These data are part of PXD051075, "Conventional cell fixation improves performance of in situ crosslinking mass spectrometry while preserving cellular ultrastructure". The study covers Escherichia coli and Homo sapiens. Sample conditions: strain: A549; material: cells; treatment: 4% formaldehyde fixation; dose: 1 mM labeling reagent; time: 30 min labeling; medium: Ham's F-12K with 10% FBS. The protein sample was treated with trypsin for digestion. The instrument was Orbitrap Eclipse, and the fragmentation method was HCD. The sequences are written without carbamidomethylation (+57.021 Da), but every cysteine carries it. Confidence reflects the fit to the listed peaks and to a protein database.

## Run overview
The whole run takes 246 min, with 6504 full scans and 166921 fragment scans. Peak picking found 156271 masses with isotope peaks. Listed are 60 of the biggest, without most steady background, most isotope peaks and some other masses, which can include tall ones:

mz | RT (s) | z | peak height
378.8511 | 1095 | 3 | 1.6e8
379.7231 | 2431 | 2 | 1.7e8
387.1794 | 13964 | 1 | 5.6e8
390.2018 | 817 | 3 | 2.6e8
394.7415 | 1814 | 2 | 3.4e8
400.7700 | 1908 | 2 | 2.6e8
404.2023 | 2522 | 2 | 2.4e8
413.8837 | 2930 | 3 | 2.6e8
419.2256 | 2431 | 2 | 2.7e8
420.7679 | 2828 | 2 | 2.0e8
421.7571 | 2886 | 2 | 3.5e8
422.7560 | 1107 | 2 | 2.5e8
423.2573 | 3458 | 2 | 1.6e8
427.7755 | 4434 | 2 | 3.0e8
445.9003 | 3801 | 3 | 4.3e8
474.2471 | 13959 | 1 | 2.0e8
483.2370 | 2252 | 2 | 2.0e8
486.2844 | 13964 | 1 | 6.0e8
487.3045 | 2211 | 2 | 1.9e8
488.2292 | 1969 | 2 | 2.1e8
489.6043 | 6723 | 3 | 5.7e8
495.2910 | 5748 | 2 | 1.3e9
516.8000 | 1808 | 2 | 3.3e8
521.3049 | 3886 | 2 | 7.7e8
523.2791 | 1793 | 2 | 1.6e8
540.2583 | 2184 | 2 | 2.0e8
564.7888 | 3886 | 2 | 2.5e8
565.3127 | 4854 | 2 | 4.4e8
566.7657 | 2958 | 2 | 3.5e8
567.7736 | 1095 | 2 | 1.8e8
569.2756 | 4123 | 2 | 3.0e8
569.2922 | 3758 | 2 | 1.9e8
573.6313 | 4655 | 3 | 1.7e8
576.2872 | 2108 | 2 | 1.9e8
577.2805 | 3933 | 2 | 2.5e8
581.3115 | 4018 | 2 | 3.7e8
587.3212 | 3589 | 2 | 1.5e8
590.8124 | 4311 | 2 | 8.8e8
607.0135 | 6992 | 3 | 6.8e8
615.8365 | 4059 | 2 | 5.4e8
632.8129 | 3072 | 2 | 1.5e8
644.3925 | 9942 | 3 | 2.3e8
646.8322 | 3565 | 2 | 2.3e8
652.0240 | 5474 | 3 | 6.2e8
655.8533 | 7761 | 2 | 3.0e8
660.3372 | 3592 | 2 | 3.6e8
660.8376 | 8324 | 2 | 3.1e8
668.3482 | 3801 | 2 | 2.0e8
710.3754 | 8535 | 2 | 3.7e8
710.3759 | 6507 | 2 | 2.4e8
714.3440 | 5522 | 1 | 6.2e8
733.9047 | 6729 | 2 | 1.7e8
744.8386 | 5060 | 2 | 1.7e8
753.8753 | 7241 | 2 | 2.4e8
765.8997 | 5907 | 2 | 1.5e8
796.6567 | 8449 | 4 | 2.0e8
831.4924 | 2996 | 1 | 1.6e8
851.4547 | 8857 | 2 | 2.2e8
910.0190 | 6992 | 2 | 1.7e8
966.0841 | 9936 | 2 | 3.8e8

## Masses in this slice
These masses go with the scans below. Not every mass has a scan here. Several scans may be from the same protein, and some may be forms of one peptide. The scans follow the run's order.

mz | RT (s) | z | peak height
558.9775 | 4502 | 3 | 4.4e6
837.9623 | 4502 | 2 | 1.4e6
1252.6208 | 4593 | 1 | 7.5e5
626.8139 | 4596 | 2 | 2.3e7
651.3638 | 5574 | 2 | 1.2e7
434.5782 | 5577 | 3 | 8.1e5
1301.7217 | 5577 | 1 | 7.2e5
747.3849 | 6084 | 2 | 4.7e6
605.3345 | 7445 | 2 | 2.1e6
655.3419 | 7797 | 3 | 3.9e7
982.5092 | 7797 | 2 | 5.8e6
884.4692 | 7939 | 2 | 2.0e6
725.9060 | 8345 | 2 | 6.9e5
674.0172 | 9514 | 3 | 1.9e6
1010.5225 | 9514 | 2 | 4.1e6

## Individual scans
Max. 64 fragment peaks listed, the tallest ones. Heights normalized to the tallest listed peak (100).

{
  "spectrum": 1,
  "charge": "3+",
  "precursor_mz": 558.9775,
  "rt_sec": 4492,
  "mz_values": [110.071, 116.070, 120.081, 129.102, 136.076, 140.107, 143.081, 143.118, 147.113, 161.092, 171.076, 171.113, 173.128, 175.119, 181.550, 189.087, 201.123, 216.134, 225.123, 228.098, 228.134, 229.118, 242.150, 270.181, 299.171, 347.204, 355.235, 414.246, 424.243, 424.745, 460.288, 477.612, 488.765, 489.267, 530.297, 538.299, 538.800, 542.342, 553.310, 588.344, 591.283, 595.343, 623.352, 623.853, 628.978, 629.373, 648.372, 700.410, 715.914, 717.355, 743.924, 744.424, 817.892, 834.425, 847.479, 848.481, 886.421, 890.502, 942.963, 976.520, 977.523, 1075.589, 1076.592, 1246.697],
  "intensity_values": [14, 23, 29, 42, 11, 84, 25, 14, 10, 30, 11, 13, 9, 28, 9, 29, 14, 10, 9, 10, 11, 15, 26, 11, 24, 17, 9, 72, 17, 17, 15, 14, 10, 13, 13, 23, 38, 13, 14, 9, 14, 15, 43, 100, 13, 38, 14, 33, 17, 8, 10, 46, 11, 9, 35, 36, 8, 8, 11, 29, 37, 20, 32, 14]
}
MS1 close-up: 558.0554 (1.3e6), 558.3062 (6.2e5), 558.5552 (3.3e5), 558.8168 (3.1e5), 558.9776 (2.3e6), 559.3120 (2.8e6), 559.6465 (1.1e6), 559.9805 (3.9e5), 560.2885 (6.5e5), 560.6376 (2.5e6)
Assigned peaks: 175.119 (y(1) +R), 414.246 (y(4) +PAA), 542.342 (y(5) +K), 629.373 (y(6) +S), 700.410 (y(7) +A), 847.479 (y(8) +F), 424.243 (y(8) 2+), 976.520 (y(9) +E), 488.765 (y(9) 2+), 1075.589 (y(10) +V), 538.299 (y(10) 2+), 623.352 (y(12) 2+ +GI), 743.924 (y(14) 2+ +GK[+56.0262]), 189.087 (b(2) +ST), 171.076 (b(2)-H2O), 228.098 (b(3)-H2O), 161.092 (a(2)), 270.181 (int(GIV)), 299.171 (int(GK[+56.0262]G)), 355.235 (int(K[+56.0262]GI)), 120.081 (Imm-F), 424.745 (y(8) 2+ iso1), 848.481 (y(8) iso1)
Best hit: STGK[+56.0262]GIVEFASKPAAR, high, 90%

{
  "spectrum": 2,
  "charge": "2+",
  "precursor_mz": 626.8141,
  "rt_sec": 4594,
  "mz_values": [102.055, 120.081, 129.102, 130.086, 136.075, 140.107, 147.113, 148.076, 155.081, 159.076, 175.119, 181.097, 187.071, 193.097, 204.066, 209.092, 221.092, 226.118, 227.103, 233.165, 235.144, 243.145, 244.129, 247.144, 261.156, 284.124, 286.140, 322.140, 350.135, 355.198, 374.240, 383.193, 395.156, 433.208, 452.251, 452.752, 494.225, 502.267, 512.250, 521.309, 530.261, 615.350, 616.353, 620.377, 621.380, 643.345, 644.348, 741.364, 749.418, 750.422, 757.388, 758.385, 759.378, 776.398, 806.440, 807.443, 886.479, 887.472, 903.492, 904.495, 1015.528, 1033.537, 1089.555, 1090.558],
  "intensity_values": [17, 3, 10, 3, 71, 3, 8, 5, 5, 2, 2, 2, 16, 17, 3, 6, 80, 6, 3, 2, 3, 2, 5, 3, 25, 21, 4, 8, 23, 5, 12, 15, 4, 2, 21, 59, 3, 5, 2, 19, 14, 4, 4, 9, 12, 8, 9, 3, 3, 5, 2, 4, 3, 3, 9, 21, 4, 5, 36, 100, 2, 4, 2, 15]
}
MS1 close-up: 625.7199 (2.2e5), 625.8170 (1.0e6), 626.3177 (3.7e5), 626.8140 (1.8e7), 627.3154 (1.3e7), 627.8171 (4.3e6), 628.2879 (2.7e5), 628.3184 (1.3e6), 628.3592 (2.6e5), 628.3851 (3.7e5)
Assigned peaks: 147.113 (y(1) +K), 261.156 (y(2) +N), 374.240 (y(3) +I), 521.309 (y(4) +F), 620.377 (y(5) +V), 749.418 (y(6) +E), 806.440 (y(7) +G), 903.492 (y(8) +P), 452.251 (y(8) 2+), 1089.555 (y(10) +GE), 221.092 (b(2) +YG), 350.135 (b(3) +E), 129.102 (y(1)-H2O), 130.086 (y(1)-NH3), 243.145 (y(2)-H2O), 244.129 (y(2)-NH3), 193.097 (a(2)), 322.140 (a(3)), 155.081 (int(PG)), 159.076 (int(GE-CO)), 187.071 (int(GE)), 209.092 (int(EP-H2O)), 227.103 (int(EP)), 247.144 (int(VF)), 284.124 (int(GEP)), 286.140 (int(GEV)), 383.193 (int(PGEV)), 433.208 (int(GEVF)), 530.261 (int(PGEVF)), 643.345 (int(PGEVFI)), 102.055 (Imm-E), 120.081 (Imm-F), 136.075 (Imm-Y)
Best hit: YGEPGEVFINK, very high, 99%

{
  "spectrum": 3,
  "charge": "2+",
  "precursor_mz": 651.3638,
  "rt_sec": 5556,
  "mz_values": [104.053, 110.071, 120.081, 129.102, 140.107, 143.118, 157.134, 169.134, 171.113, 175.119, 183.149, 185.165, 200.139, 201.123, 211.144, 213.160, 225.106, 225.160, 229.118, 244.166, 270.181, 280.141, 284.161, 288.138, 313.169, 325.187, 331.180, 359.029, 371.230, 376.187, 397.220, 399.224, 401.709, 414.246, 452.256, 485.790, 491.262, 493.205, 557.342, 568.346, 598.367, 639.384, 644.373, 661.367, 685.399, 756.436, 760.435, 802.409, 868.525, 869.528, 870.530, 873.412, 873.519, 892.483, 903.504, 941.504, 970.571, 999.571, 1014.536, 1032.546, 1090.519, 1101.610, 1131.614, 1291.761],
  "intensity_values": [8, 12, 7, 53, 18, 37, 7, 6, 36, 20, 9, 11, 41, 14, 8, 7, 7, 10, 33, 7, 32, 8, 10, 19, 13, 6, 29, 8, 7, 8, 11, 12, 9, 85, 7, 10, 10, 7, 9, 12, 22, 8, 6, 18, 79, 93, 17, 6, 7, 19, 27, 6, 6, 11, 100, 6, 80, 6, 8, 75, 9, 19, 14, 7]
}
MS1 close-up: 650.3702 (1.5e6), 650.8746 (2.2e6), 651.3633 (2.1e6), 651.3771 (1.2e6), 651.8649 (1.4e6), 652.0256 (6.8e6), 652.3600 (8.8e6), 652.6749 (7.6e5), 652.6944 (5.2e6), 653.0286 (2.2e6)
Assigned peaks: 175.119 (y(1) +R), 414.246 (y(4) +PAA), 598.367 (y(5) +K[+56.0262]), 685.399 (y(6) +S), 756.436 (y(7) +A), 903.504 (y(8) +F), 452.256 (y(8) 2+), 1032.546 (y(9) +E), 1131.614 (y(10) +V), 171.113 (b(2) +GI), 270.181 (b(3) +V), 399.224 (b(4) +E), 397.220 (y(4)-NH3), 1014.536 (y(9)-H2O), 143.118 (a(2)), 371.230 (a(4)), 185.165 (int(IV-CO)), 201.123 (int(VE-CO)), 213.160 (int(IV)), 229.118 (int(VE)), 376.187 (int(VEF)), 120.081 (Imm-F)
Best hit: GIVEFASK[+56.0262]PAAR, high, 90%

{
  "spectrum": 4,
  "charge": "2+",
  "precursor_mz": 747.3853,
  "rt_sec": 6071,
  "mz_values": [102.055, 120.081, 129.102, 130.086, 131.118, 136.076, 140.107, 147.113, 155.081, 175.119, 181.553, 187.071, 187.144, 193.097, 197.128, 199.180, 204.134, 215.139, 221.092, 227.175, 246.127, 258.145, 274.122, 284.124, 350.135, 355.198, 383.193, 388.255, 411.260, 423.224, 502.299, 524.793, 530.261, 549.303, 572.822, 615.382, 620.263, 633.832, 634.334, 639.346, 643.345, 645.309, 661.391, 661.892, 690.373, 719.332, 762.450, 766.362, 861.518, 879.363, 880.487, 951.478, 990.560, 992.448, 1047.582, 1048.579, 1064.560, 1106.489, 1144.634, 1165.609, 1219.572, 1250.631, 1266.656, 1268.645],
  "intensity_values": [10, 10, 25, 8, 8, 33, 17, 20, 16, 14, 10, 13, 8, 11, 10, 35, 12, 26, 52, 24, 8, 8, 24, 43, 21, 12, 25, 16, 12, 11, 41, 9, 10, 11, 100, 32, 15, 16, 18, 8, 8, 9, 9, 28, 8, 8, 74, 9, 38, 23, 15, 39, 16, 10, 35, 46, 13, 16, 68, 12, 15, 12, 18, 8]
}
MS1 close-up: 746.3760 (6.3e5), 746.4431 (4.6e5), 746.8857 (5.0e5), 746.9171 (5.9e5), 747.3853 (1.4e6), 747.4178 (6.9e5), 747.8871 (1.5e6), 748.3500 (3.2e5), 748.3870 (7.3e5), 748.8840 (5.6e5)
Relative to scan 2, the neutral mass is about 241.14 Da heavier. Recurring here: scan 2's b(2), b(3) and y(1). Shifted by that mass: that scan's y(2) to 502.299 (y(4) here), y(3) to 615.382 (y(5) here), y(4) to 762.450 (y(6) here), y(5) to 861.518 (y(7) here), y(6) to 990.560 (y(8) here).
Assigned peaks: 147.113 (y(1) +K), 204.134 (y(2) +G), 388.255 (y(3) +K[+56.0262]), 502.299 (y(4) +N), 615.382 (y(5) +I), 762.450 (y(6) +F), 861.518 (y(7) +V), 990.560 (y(8) +E), 1047.582 (y(9) +G), 1144.634 (y(10) +P), 572.822 (y(10) 2+), 221.092 (b(2) +YG), 350.135 (b(3) +E), 129.102 (y(1)-H2O), 130.086 (y(1)-NH3), 193.097 (a(2)), 155.081 (int(PG)), 187.071 (int(GE)), 284.124 (int(GEP)), 383.193 (int(PGEV)), 530.261 (int(PGEVF)), 643.345 (int(PGEVFI)), 102.055 (Imm-E), 120.081 (Imm-F), 136.076 (Imm-Y)
Best hit: YGEPGEVFINK[+56.0262]GK, high, 90%

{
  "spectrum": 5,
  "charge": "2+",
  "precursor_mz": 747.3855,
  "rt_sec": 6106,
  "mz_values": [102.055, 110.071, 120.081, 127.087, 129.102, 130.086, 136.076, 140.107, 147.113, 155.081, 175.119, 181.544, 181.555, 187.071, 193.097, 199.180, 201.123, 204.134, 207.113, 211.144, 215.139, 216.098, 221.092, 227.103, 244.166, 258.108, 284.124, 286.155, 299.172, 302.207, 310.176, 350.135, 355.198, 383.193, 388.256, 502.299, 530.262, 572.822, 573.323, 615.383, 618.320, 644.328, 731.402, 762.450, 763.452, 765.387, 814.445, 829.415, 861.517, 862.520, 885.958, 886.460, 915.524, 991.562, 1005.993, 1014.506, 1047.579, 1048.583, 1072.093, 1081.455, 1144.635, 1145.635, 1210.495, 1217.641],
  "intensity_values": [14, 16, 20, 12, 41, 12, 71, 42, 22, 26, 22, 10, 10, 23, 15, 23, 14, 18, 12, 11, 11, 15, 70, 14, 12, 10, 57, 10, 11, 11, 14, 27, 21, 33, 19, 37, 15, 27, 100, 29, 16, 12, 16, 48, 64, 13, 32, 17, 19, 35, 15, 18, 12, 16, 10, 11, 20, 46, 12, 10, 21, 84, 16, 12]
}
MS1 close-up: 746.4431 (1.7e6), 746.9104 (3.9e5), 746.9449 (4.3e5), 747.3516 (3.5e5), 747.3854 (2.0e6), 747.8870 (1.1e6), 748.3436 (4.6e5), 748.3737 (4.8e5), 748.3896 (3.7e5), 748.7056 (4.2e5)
The same precursor as scan 4. Recurring here: that scan's y(3), y(4), y(5), y(6), y(7), y(9), y(10) and y(10) 2+.
Assigned peaks: 147.113 (y(1) +K), 204.134 (y(2) +G), 388.256 (y(3) +K[+56.0262]), 502.299 (y(4) +N), 615.383 (y(5) +I), 762.450 (y(6) +F), 861.517 (y(7) +V), 1047.579 (y(9) +GE), 1144.635 (y(10) +P), 572.822 (y(10) 2+), 221.092 (b(2) +YG), 350.135 (b(3) +E), 129.102 (y(1)-H2O), 130.086 (y(1)-NH3), 193.097 (a(2)), 284.124 (int(GEP)), 383.193 (int(PGEV)), 530.262 (int(PGEVF)), 102.055 (Imm-E), 120.081 (Imm-F), 136.076 (Imm-Y)
Best hit: YGEPGEVFINK[+56.0262]GK, high, 90%

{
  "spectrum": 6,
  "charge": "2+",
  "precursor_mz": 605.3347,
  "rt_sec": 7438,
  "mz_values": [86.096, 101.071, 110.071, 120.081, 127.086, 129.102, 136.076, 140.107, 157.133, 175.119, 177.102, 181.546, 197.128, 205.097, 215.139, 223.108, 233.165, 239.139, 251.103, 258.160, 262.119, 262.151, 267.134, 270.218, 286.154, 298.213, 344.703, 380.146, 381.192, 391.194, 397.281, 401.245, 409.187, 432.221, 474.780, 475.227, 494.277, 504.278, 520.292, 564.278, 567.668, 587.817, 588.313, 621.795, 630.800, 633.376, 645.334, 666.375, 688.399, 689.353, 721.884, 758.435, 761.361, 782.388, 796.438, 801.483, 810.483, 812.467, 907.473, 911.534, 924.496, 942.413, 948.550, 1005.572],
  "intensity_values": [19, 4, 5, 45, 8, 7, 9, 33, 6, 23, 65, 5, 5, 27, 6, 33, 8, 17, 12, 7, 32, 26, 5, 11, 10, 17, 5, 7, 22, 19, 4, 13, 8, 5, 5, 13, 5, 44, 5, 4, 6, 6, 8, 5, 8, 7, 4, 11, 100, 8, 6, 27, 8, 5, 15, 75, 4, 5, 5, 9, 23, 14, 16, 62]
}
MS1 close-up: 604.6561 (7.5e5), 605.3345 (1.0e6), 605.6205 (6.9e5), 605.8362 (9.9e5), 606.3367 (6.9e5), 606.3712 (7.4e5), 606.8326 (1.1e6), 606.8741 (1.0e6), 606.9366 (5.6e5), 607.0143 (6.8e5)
Assigned peaks: 175.119 (y(1) +R), 262.151 (y(2) +S), 391.194 (y(3) +E), 504.278 (y(4) +L), 688.399 (y(5) +K[+56.0262]), 344.703 (y(5) 2+), 801.483 (y(6) +I), 401.245 (y(6) 2+), 948.550 (y(7) +F), 474.780 (y(7) 2+), 1005.572 (y(8) +G), 205.097 (b(2) +GF), 262.119 (b(3) +G), 409.187 (b(4) +F), 177.102 (a(2)), 381.192 (a(4)), 270.218 (int(IK[+56.0262]-CO)), 298.213 (int(IK[+56.0262])), 86.096 (Imm-L/I), 120.081 (Imm-F)
Best hit: GFGFIK[+56.0262]LESR, high, 90%

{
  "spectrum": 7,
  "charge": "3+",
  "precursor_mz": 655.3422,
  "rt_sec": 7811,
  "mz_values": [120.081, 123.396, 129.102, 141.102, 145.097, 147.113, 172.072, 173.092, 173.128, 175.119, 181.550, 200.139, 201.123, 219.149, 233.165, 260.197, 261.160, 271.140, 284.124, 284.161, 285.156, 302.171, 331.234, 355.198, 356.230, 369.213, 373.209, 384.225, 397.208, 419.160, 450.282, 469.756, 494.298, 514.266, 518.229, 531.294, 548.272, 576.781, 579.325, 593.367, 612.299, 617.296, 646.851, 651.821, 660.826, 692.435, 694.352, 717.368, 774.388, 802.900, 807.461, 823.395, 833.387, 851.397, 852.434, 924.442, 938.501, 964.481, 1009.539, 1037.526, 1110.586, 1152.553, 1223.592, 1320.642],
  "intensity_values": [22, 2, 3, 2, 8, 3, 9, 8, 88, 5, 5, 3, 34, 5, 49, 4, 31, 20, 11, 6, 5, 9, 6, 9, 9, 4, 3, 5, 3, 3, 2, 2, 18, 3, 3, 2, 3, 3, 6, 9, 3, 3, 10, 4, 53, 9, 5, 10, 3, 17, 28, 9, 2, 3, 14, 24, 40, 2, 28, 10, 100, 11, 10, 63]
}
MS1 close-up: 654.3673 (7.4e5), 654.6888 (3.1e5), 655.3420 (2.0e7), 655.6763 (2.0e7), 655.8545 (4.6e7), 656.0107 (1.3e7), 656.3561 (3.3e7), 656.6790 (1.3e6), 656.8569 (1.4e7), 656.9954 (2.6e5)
Assigned peaks: 175.119 (y(1) +R), 450.282 (y(3) +FK), 579.325 (y(4) +E), 694.352 (y(5) +D), 823.395 (y(6) +E), 924.442 (y(7) +T), 1037.526 (y(8) +I), 1152.553 (y(9) +D), 576.781 (y(9) 2+), 1223.592 (y(10) +A), 612.299 (y(10) 2+), 1320.642 (y(11) +P), 660.826 (y(11) 2+), 717.368 (y(12) 2+ +L), 774.388 (y(13) 2+ +N), 802.900 (y(14) 2+ +G), 852.434 (y(15) 2+ +V), 261.160 (b(2) +LF), 531.294 (b(5) +VGN), 651.821 (y(11)-H2O 2+), 514.266 (b(5)-NH3), 233.165 (a(2)), 172.072 (int(GN)), 271.140 (int(VGN)), 284.124 (int(PAD)), 285.156 (int(GNL)), 384.225 (int(VGNL)), 397.208 (int(LPAD)), 120.081 (Imm-F)
Best hit: LFVGNLPADITEDEFKR, very high, 99%
Likely interfering peptide: TVTAMDVVYALK/2 at m/z 655.85, with 147.113 (y(1)), 201.123 (b(2)), 260.197 (y(2)), 302.171 (b(3)), 331.234 (y(3)), 373.209 (b(4)), 494.298 (y(4)), 593.367 (y(5)), 692.435 (y(6)), 807.461 (y(7)), 938.501 (y(8)), 1009.539 (y(9)), 1110.586 (y(10))

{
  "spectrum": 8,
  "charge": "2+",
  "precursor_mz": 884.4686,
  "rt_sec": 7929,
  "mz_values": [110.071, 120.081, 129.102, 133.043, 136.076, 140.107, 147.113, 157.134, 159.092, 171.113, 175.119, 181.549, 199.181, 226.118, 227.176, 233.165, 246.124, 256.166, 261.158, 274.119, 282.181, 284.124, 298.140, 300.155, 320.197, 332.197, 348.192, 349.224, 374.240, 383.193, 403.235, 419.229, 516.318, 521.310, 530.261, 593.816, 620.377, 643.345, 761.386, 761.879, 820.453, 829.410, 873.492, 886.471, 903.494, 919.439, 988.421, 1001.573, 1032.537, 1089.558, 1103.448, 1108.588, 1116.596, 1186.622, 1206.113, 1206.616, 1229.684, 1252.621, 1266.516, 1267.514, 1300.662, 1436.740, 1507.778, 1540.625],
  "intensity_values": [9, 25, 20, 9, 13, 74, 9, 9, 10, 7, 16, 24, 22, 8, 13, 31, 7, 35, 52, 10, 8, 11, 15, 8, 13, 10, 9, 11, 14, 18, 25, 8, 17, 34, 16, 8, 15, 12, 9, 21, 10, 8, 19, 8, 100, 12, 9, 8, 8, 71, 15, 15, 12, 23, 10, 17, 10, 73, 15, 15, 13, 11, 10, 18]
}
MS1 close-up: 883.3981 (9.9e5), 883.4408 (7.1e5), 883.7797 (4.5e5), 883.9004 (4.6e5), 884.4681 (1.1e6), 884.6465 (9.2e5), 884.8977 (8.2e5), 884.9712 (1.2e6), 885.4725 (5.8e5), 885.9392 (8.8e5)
Against scan 2, the neutral mass is about 515.31 Da heavier. Shared peaks include scan 2's y(1), y(3), y(4), y(5), y(8) and y(10).
Assigned peaks: 147.113 (y(1) +K), 374.240 (y(3) +IN), 521.310 (y(4) +F), 620.377 (y(5) +V), 903.494 (y(8) +PGE), 1032.537 (y(9) +E), 1089.558 (y(10) +G), 1252.621 (y(11) +Y), 1436.740 (y(12) +K[+56.0262]), 261.158 (b(2) +LF), 332.197 (b(3) +A), 516.318 (b(4) +K[+56.0262]), 1507.778 (b(13)), 129.102 (y(1)-H2O), 886.471 (y(8)-NH3), 233.165 (a(2)), 256.166 (int(AK[+56.0262])), 284.124 (int(GEP)), 320.197 (int(K[+56.0262]Y-CO)), 348.192 (int(K[+56.0262]Y)), 383.193 (int(PGEV)), 403.235 (int(FAK[+56.0262])), 419.229 (int(AK[+56.0262]Y)), 530.261 (int(PGEVF)), 643.345 (int(PGEVFI)), 120.081 (Imm-F), 136.076 (Imm-Y)
Best hit: LFAK[+56.0262]YGEPGEVFINK, high, 90%

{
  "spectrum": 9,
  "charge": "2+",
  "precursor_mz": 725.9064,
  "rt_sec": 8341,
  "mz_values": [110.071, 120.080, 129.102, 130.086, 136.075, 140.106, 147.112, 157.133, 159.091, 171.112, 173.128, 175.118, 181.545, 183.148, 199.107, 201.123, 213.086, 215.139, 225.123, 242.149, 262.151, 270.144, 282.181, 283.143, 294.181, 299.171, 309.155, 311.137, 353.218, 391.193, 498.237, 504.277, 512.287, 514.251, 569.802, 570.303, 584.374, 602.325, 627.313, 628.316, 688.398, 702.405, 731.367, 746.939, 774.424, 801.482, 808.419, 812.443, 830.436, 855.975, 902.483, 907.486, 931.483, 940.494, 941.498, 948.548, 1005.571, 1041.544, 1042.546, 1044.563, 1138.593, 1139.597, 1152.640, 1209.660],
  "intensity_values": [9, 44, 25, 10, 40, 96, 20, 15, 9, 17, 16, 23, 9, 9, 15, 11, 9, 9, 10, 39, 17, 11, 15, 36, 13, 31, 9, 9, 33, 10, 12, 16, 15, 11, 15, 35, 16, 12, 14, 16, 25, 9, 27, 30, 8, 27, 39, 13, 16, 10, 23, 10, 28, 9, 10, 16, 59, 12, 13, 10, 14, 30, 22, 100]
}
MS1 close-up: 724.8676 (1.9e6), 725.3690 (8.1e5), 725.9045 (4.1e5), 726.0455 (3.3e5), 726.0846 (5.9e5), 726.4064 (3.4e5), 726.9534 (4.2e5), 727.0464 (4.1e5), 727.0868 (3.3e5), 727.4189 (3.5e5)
Compared with scan 6, this peptide measures about 241.14 Da heavier. Recurring here: scan 6's y(1), y(2), y(3), y(4), y(5), y(6), y(7) and y(8).
Assigned peaks: 175.118 (y(1) +R), 262.151 (y(2) +S), 391.193 (y(3) +E), 504.277 (y(4) +L), 688.398 (y(5) +K[+56.0262]), 801.482 (y(6) +I), 948.548 (y(7) +F), 1005.571 (y(8) +G), 1152.640 (y(9) +F), 1209.660 (y(10) +G), 242.149 (b(2) +GK[+56.0262]), 299.171 (b(3) +G), 225.123 (b(2)-NH3), 120.080 (Imm-F)
Best hit: GK[+56.0262]GFGFIK[+56.0262]LESR, high, 90%

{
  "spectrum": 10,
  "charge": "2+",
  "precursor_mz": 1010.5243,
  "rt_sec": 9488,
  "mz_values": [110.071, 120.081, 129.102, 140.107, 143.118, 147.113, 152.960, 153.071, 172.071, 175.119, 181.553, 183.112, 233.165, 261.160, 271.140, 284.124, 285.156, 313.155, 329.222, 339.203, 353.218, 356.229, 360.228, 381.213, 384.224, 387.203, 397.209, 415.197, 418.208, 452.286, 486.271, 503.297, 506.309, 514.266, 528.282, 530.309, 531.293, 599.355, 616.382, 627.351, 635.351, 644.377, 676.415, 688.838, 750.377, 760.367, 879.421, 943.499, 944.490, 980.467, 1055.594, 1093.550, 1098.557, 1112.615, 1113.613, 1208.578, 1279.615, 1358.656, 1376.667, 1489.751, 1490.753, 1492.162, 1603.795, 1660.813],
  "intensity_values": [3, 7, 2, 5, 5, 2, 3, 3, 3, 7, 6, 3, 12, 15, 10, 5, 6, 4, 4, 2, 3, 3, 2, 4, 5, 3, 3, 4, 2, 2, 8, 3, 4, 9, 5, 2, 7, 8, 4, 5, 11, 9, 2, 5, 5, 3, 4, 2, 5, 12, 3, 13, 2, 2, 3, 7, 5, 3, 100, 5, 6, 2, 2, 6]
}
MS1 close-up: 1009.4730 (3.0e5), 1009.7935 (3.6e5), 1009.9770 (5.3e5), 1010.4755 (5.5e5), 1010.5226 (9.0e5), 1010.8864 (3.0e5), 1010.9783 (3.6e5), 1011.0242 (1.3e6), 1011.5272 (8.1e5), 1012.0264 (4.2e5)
Against scan 7, the neutral mass is about 56.03 Da heavier. Shared peaks include scan 7's b(2), b(5) and y(1). Shifted by that mass: that scan's y(3) to 506.309, y(4) to 635.351, y(5) to 750.377, y(6) to 879.421, y(7) to 980.467.
Assigned peaks: 175.119 (y(1) +R), 506.309 (y(3) +FK[+56.0262]), 635.351 (y(4) +E), 750.377 (y(5) +D), 879.421 (y(6) +E), 980.467 (y(7) +T), 1093.550 (y(8) +I), 1208.578 (y(9) +D), 1279.615 (y(10) +A), 1376.667 (y(11) +P), 688.838 (y(11) 2+), 1489.751 (y(12) +L), 1603.795 (y(13) +N), 1660.813 (y(14) +G), 261.160 (b(2) +LF), 360.228 (b(3) +V), 531.293 (b(5) +GN), 644.377 (b(6) +L), 1358.656 (y(11)-H2O), 514.266 (b(5)-NH3), 627.351 (b(6)-NH3), 233.165 (a(2)), 503.297 (a(5)), 616.382 (a(6)), 172.071 (int(GN)), 271.140 (int(VGN)), 284.124 (int(PAD)), 285.156 (int(GNL)), 384.224 (int(VGNL)), 397.209 (int(LPAD)), 418.208 (int(FVGN)), 120.081 (Imm-F), 1490.753 (y(12) iso1)
Best hit: LFVGNLPADITEDEFK[+56.0262]R, high, 90%

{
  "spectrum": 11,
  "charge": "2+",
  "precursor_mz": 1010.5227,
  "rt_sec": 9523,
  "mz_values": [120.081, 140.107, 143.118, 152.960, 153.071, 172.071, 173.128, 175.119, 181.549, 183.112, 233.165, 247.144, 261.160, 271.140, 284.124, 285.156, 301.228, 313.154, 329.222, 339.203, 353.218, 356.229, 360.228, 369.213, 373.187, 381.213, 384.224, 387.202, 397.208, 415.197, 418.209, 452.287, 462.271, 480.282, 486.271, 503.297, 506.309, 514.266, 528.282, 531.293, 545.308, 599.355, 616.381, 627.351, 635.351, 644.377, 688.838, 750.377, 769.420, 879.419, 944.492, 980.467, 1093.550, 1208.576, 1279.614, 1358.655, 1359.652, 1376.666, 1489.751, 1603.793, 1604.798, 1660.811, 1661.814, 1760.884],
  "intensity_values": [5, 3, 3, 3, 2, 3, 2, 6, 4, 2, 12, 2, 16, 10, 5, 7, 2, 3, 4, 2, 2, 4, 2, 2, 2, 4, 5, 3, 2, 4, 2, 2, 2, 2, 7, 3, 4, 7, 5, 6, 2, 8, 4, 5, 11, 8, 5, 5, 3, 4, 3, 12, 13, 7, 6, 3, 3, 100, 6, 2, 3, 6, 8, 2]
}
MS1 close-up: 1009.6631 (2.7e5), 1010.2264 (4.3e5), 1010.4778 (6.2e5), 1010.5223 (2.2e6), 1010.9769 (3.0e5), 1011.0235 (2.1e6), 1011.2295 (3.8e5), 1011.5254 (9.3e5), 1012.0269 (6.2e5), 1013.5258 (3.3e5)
Same precursor as scan 10. The peaks in common include that scan's y(8), y(9), y(10), y(11), y(11) 2+, y(12), y(13) and y(14).
Assigned peaks: 175.119 (y(1) +R), 506.309 (y(3) +FK[+56.0262]), 635.351 (y(4) +E), 750.377 (y(5) +D), 879.419 (y(6) +E), 980.467 (y(7) +T), 1093.550 (y(8) +I), 1208.576 (y(9) +D), 1279.614 (y(10) +A), 1376.666 (y(11) +P), 688.838 (y(11) 2+), 1489.751 (y(12) +L), 1603.793 (y(13) +N), 1660.811 (y(14) +G), 261.160 (b(2) +LF), 360.228 (b(3) +V), 531.293 (b(5) +GN), 644.377 (b(6) +L), 1661.814 (b(15)), 1358.655 (y(11)-H2O), 1359.652 (y(11)-NH3), 514.266 (b(5)-NH3), 627.351 (b(6)-NH3), 233.165 (a(2)), 503.297 (a(5)), 616.381 (a(6)), 172.071 (int(GN)), 247.144 (int(FV)), 271.140 (int(VGN)), 284.124 (int(PAD)), 285.156 (int(GNL)), 384.224 (int(VGNL)), 397.208 (int(LPAD)), 418.209 (int(FVGN)), 120.081 (Imm-F), 1604.798 (y(13) iso1)
Best hit: LFVGNLPADITEDEFK[+56.0262]R, high, 90%

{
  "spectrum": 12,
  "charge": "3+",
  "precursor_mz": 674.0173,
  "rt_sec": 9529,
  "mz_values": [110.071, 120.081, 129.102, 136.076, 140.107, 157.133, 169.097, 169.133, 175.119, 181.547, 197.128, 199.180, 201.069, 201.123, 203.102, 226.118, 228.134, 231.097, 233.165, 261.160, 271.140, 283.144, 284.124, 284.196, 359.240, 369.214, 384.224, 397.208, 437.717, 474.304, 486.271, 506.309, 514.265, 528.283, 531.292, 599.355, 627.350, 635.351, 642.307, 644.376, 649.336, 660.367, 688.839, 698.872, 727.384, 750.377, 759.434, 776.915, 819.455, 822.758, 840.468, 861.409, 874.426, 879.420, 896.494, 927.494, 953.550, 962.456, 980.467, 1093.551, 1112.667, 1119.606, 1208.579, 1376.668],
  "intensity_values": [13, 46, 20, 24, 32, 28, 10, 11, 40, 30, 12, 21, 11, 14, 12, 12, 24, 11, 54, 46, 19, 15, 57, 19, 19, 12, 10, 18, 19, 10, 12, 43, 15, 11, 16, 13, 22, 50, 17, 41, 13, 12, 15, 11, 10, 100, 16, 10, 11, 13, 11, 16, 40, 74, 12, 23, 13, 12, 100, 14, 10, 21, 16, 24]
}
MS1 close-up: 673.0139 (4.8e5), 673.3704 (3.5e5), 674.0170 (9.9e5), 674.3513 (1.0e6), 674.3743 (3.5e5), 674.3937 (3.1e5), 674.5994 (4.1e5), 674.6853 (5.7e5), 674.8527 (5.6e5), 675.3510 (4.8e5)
The same neutral mass as scan 11, at another charge and at about the same time. Recurring here: scan 11's y(4), y(5), y(6), y(7), y(8), y(9), y(11) and y(11) 2+.
Assigned peaks: 175.119 (y(1) +R), 359.240 (y(2) +K[+56.0262]), 506.309 (y(3) +F), 635.351 (y(4) +E), 750.377 (y(5) +D), 879.420 (y(6) +E), 980.467 (y(7) +T), 1093.551 (y(8) +I), 1208.579 (y(9) +D), 1376.668 (y(11) +PA), 688.839 (y(11) 2+), 261.160 (b(2) +LF), 531.292 (b(5) +VGN), 644.376 (b(6) +L), 927.494 (b(9) +PAD), 861.409 (y(6)-H2O), 962.456 (y(7)-H2O), 514.265 (b(5)-NH3), 627.350 (b(6)-NH3), 233.165 (a(2)), 169.097 (int(PA)), 203.102 (int(TE-CO)), 228.134 (int(NL)), 231.097 (int(TE)), 271.140 (int(VGN)), 284.124 (int(PAD)), 384.224 (int(VGNL)), 397.208 (int(LPAD)), 120.081 (Imm-F)
Best hit: LFVGNLPADITEDEFK[+56.0262]R, high, 90%

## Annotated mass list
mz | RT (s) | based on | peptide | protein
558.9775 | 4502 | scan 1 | STGK[+56.0262]GIVEFASKPAAR | SFPQ
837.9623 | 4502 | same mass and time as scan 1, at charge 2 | STGK[+56.0262]GIVEFASKPAAR | SFPQ
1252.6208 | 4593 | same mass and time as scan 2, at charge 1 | YGEPGEVFINK | SFPQ
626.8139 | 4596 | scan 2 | YGEPGEVFINK | SFPQ
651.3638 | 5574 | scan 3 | GIVEFASK[+56.0262]PAAR | SFPQ
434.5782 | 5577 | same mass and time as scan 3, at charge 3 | GIVEFASK[+56.0262]PAAR | SFPQ
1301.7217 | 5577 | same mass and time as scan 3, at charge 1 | GIVEFASK[+56.0262]PAAR | SFPQ
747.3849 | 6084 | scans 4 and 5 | YGEPGEVFINK[+56.0262]GK | SFPQ
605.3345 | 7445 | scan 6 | GFGFIK[+56.0262]LESR | SFPQ
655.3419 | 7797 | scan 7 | LFVGNLPADITEDEFKR | SFPQ
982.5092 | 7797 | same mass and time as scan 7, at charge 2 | LFVGNLPADITEDEFKR | SFPQ
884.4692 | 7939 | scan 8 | LFAK[+56.0262]YGEPGEVFINK | SFPQ
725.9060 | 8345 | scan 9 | GK[+56.0262]GFGFIK[+56.0262]LESR | SFPQ
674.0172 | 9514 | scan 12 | LFVGNLPADITEDEFK[+56.0262]R | SFPQ
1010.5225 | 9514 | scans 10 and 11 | LFVGNLPADITEDEFK[+56.0262]R | SFPQ

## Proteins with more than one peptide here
- Scans 1, 2, 3, 4, 5, 6, 7, 8, 9, 10, 11 and 12: 8 peptides of Splicing factor, proline- and glutamine-rich (SFPQ, P23246). These scans cover residues 299-342 and 410-425 of its 707 residues.